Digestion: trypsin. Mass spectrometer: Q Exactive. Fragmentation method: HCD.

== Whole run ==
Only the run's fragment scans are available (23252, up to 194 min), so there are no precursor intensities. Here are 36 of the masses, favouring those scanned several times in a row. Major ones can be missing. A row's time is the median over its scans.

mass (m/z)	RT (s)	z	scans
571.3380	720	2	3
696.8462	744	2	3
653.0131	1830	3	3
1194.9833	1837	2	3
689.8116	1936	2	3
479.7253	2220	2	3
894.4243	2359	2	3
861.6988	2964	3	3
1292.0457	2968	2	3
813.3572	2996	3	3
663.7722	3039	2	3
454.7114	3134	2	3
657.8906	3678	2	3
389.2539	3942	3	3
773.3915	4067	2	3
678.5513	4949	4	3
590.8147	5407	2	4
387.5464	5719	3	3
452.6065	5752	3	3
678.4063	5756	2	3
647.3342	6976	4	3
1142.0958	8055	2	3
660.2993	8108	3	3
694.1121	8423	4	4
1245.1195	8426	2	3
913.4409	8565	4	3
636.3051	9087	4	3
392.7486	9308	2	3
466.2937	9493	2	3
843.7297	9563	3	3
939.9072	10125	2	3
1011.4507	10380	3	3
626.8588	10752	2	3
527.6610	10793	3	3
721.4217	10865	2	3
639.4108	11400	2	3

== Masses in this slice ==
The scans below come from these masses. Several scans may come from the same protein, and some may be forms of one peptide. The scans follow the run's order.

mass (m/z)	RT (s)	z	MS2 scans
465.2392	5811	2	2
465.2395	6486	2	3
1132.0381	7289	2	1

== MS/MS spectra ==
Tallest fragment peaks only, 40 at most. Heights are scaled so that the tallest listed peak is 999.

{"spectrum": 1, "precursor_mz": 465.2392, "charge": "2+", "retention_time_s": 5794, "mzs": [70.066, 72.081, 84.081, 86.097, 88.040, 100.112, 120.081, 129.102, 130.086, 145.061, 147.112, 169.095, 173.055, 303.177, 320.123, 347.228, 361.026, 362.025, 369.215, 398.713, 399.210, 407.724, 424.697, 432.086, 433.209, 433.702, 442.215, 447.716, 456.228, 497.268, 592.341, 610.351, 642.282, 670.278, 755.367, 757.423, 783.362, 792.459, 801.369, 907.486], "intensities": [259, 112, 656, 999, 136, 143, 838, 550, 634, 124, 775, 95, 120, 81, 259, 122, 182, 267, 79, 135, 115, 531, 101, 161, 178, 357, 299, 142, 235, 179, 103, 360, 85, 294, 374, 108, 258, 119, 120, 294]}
Fragment matches:
mz,ion
147.112,y1+
347.228,y3+
801.369,y7+
670.278,b6+
783.362,b7+
129.102,y1-H2O+
130.086,y1-NH3+
642.282,a6+
755.367,a7+
456.228,precursor-H2O++
72.081,Imm-V
84.081,Imm-K-NH3
86.097,Imm-L/I
Rank 1: KTVESSLK plus a potassium ion in place of a proton (+37.956 Da), site not determined
Assignment confidence: 90%

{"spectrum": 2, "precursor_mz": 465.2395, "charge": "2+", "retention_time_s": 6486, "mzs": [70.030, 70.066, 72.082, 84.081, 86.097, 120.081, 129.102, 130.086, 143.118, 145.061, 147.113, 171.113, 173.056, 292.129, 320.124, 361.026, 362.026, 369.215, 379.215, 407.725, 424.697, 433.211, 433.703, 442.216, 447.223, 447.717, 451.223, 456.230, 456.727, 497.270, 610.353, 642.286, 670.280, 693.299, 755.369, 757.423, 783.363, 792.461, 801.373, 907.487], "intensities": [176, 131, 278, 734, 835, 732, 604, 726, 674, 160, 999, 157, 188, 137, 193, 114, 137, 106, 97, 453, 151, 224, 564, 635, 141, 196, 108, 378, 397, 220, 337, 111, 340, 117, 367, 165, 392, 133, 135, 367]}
Same precursor as scan 1, but 12 min later. Recurring here: scan 1's b6+, b7+, y1+ and y7+.
Fragment matches:
mz,ion
147.113,y1+
801.373,y7+
292.129,b5++
670.280,b6+
783.363,b7+
129.102,y1-H2O+
130.086,y1-NH3+
642.286,a6+
755.369,a7+
456.230,precursor-H2O++
456.727,precursor-NH3++
72.082,Imm-V
84.081,Imm-K-NH3
86.097,Imm-L/I
Rank 1: KTVESSLK and a potassium ion in place of a proton (+37.956 Da), position not fixed by the fragments
Assignment confidence: 90%

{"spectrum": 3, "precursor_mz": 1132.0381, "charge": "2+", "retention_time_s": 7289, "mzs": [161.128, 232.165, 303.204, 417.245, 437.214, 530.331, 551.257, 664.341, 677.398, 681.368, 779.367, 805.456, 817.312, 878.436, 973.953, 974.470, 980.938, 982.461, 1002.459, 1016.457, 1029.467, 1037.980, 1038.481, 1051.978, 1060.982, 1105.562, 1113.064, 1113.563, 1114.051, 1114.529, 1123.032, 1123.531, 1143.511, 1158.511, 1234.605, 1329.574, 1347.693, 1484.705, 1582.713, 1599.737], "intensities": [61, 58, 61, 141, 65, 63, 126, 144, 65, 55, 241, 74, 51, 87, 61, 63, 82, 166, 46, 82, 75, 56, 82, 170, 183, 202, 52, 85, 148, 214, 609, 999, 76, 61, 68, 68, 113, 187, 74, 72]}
Fragment matches:
mz,ion
1599.737,y14+
982.461,y17++
437.214,b4+
551.257,b5+
664.341,b6+
1582.713,y14-NH3+
973.953,y17-NH3++
1037.980,y18-H2O++
1123.032,precursor-H2O++
1123.531,precursor-NH3++
1038.481,y18-H2O++ M+1
Rank 1: LGEHNIEVLEGNEQFINAAK, carrying a calcium ion in place of two protons (+37.947 Da) at an undetermined site
Assignment confidence: 40%

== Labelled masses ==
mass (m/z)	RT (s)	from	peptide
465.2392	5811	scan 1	KTVESSLK plus a potassium ion in place of a proton (+37.956 Da), site not determined
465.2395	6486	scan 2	KTVESSLK, carrying a potassium ion in place of a proton (+37.956 Da) at an undetermined site
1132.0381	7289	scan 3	LGEHNIEVLEGNEQFINAAK with a calcium ion in place of two protons (+37.947 Da); the site is not settled (only a guess)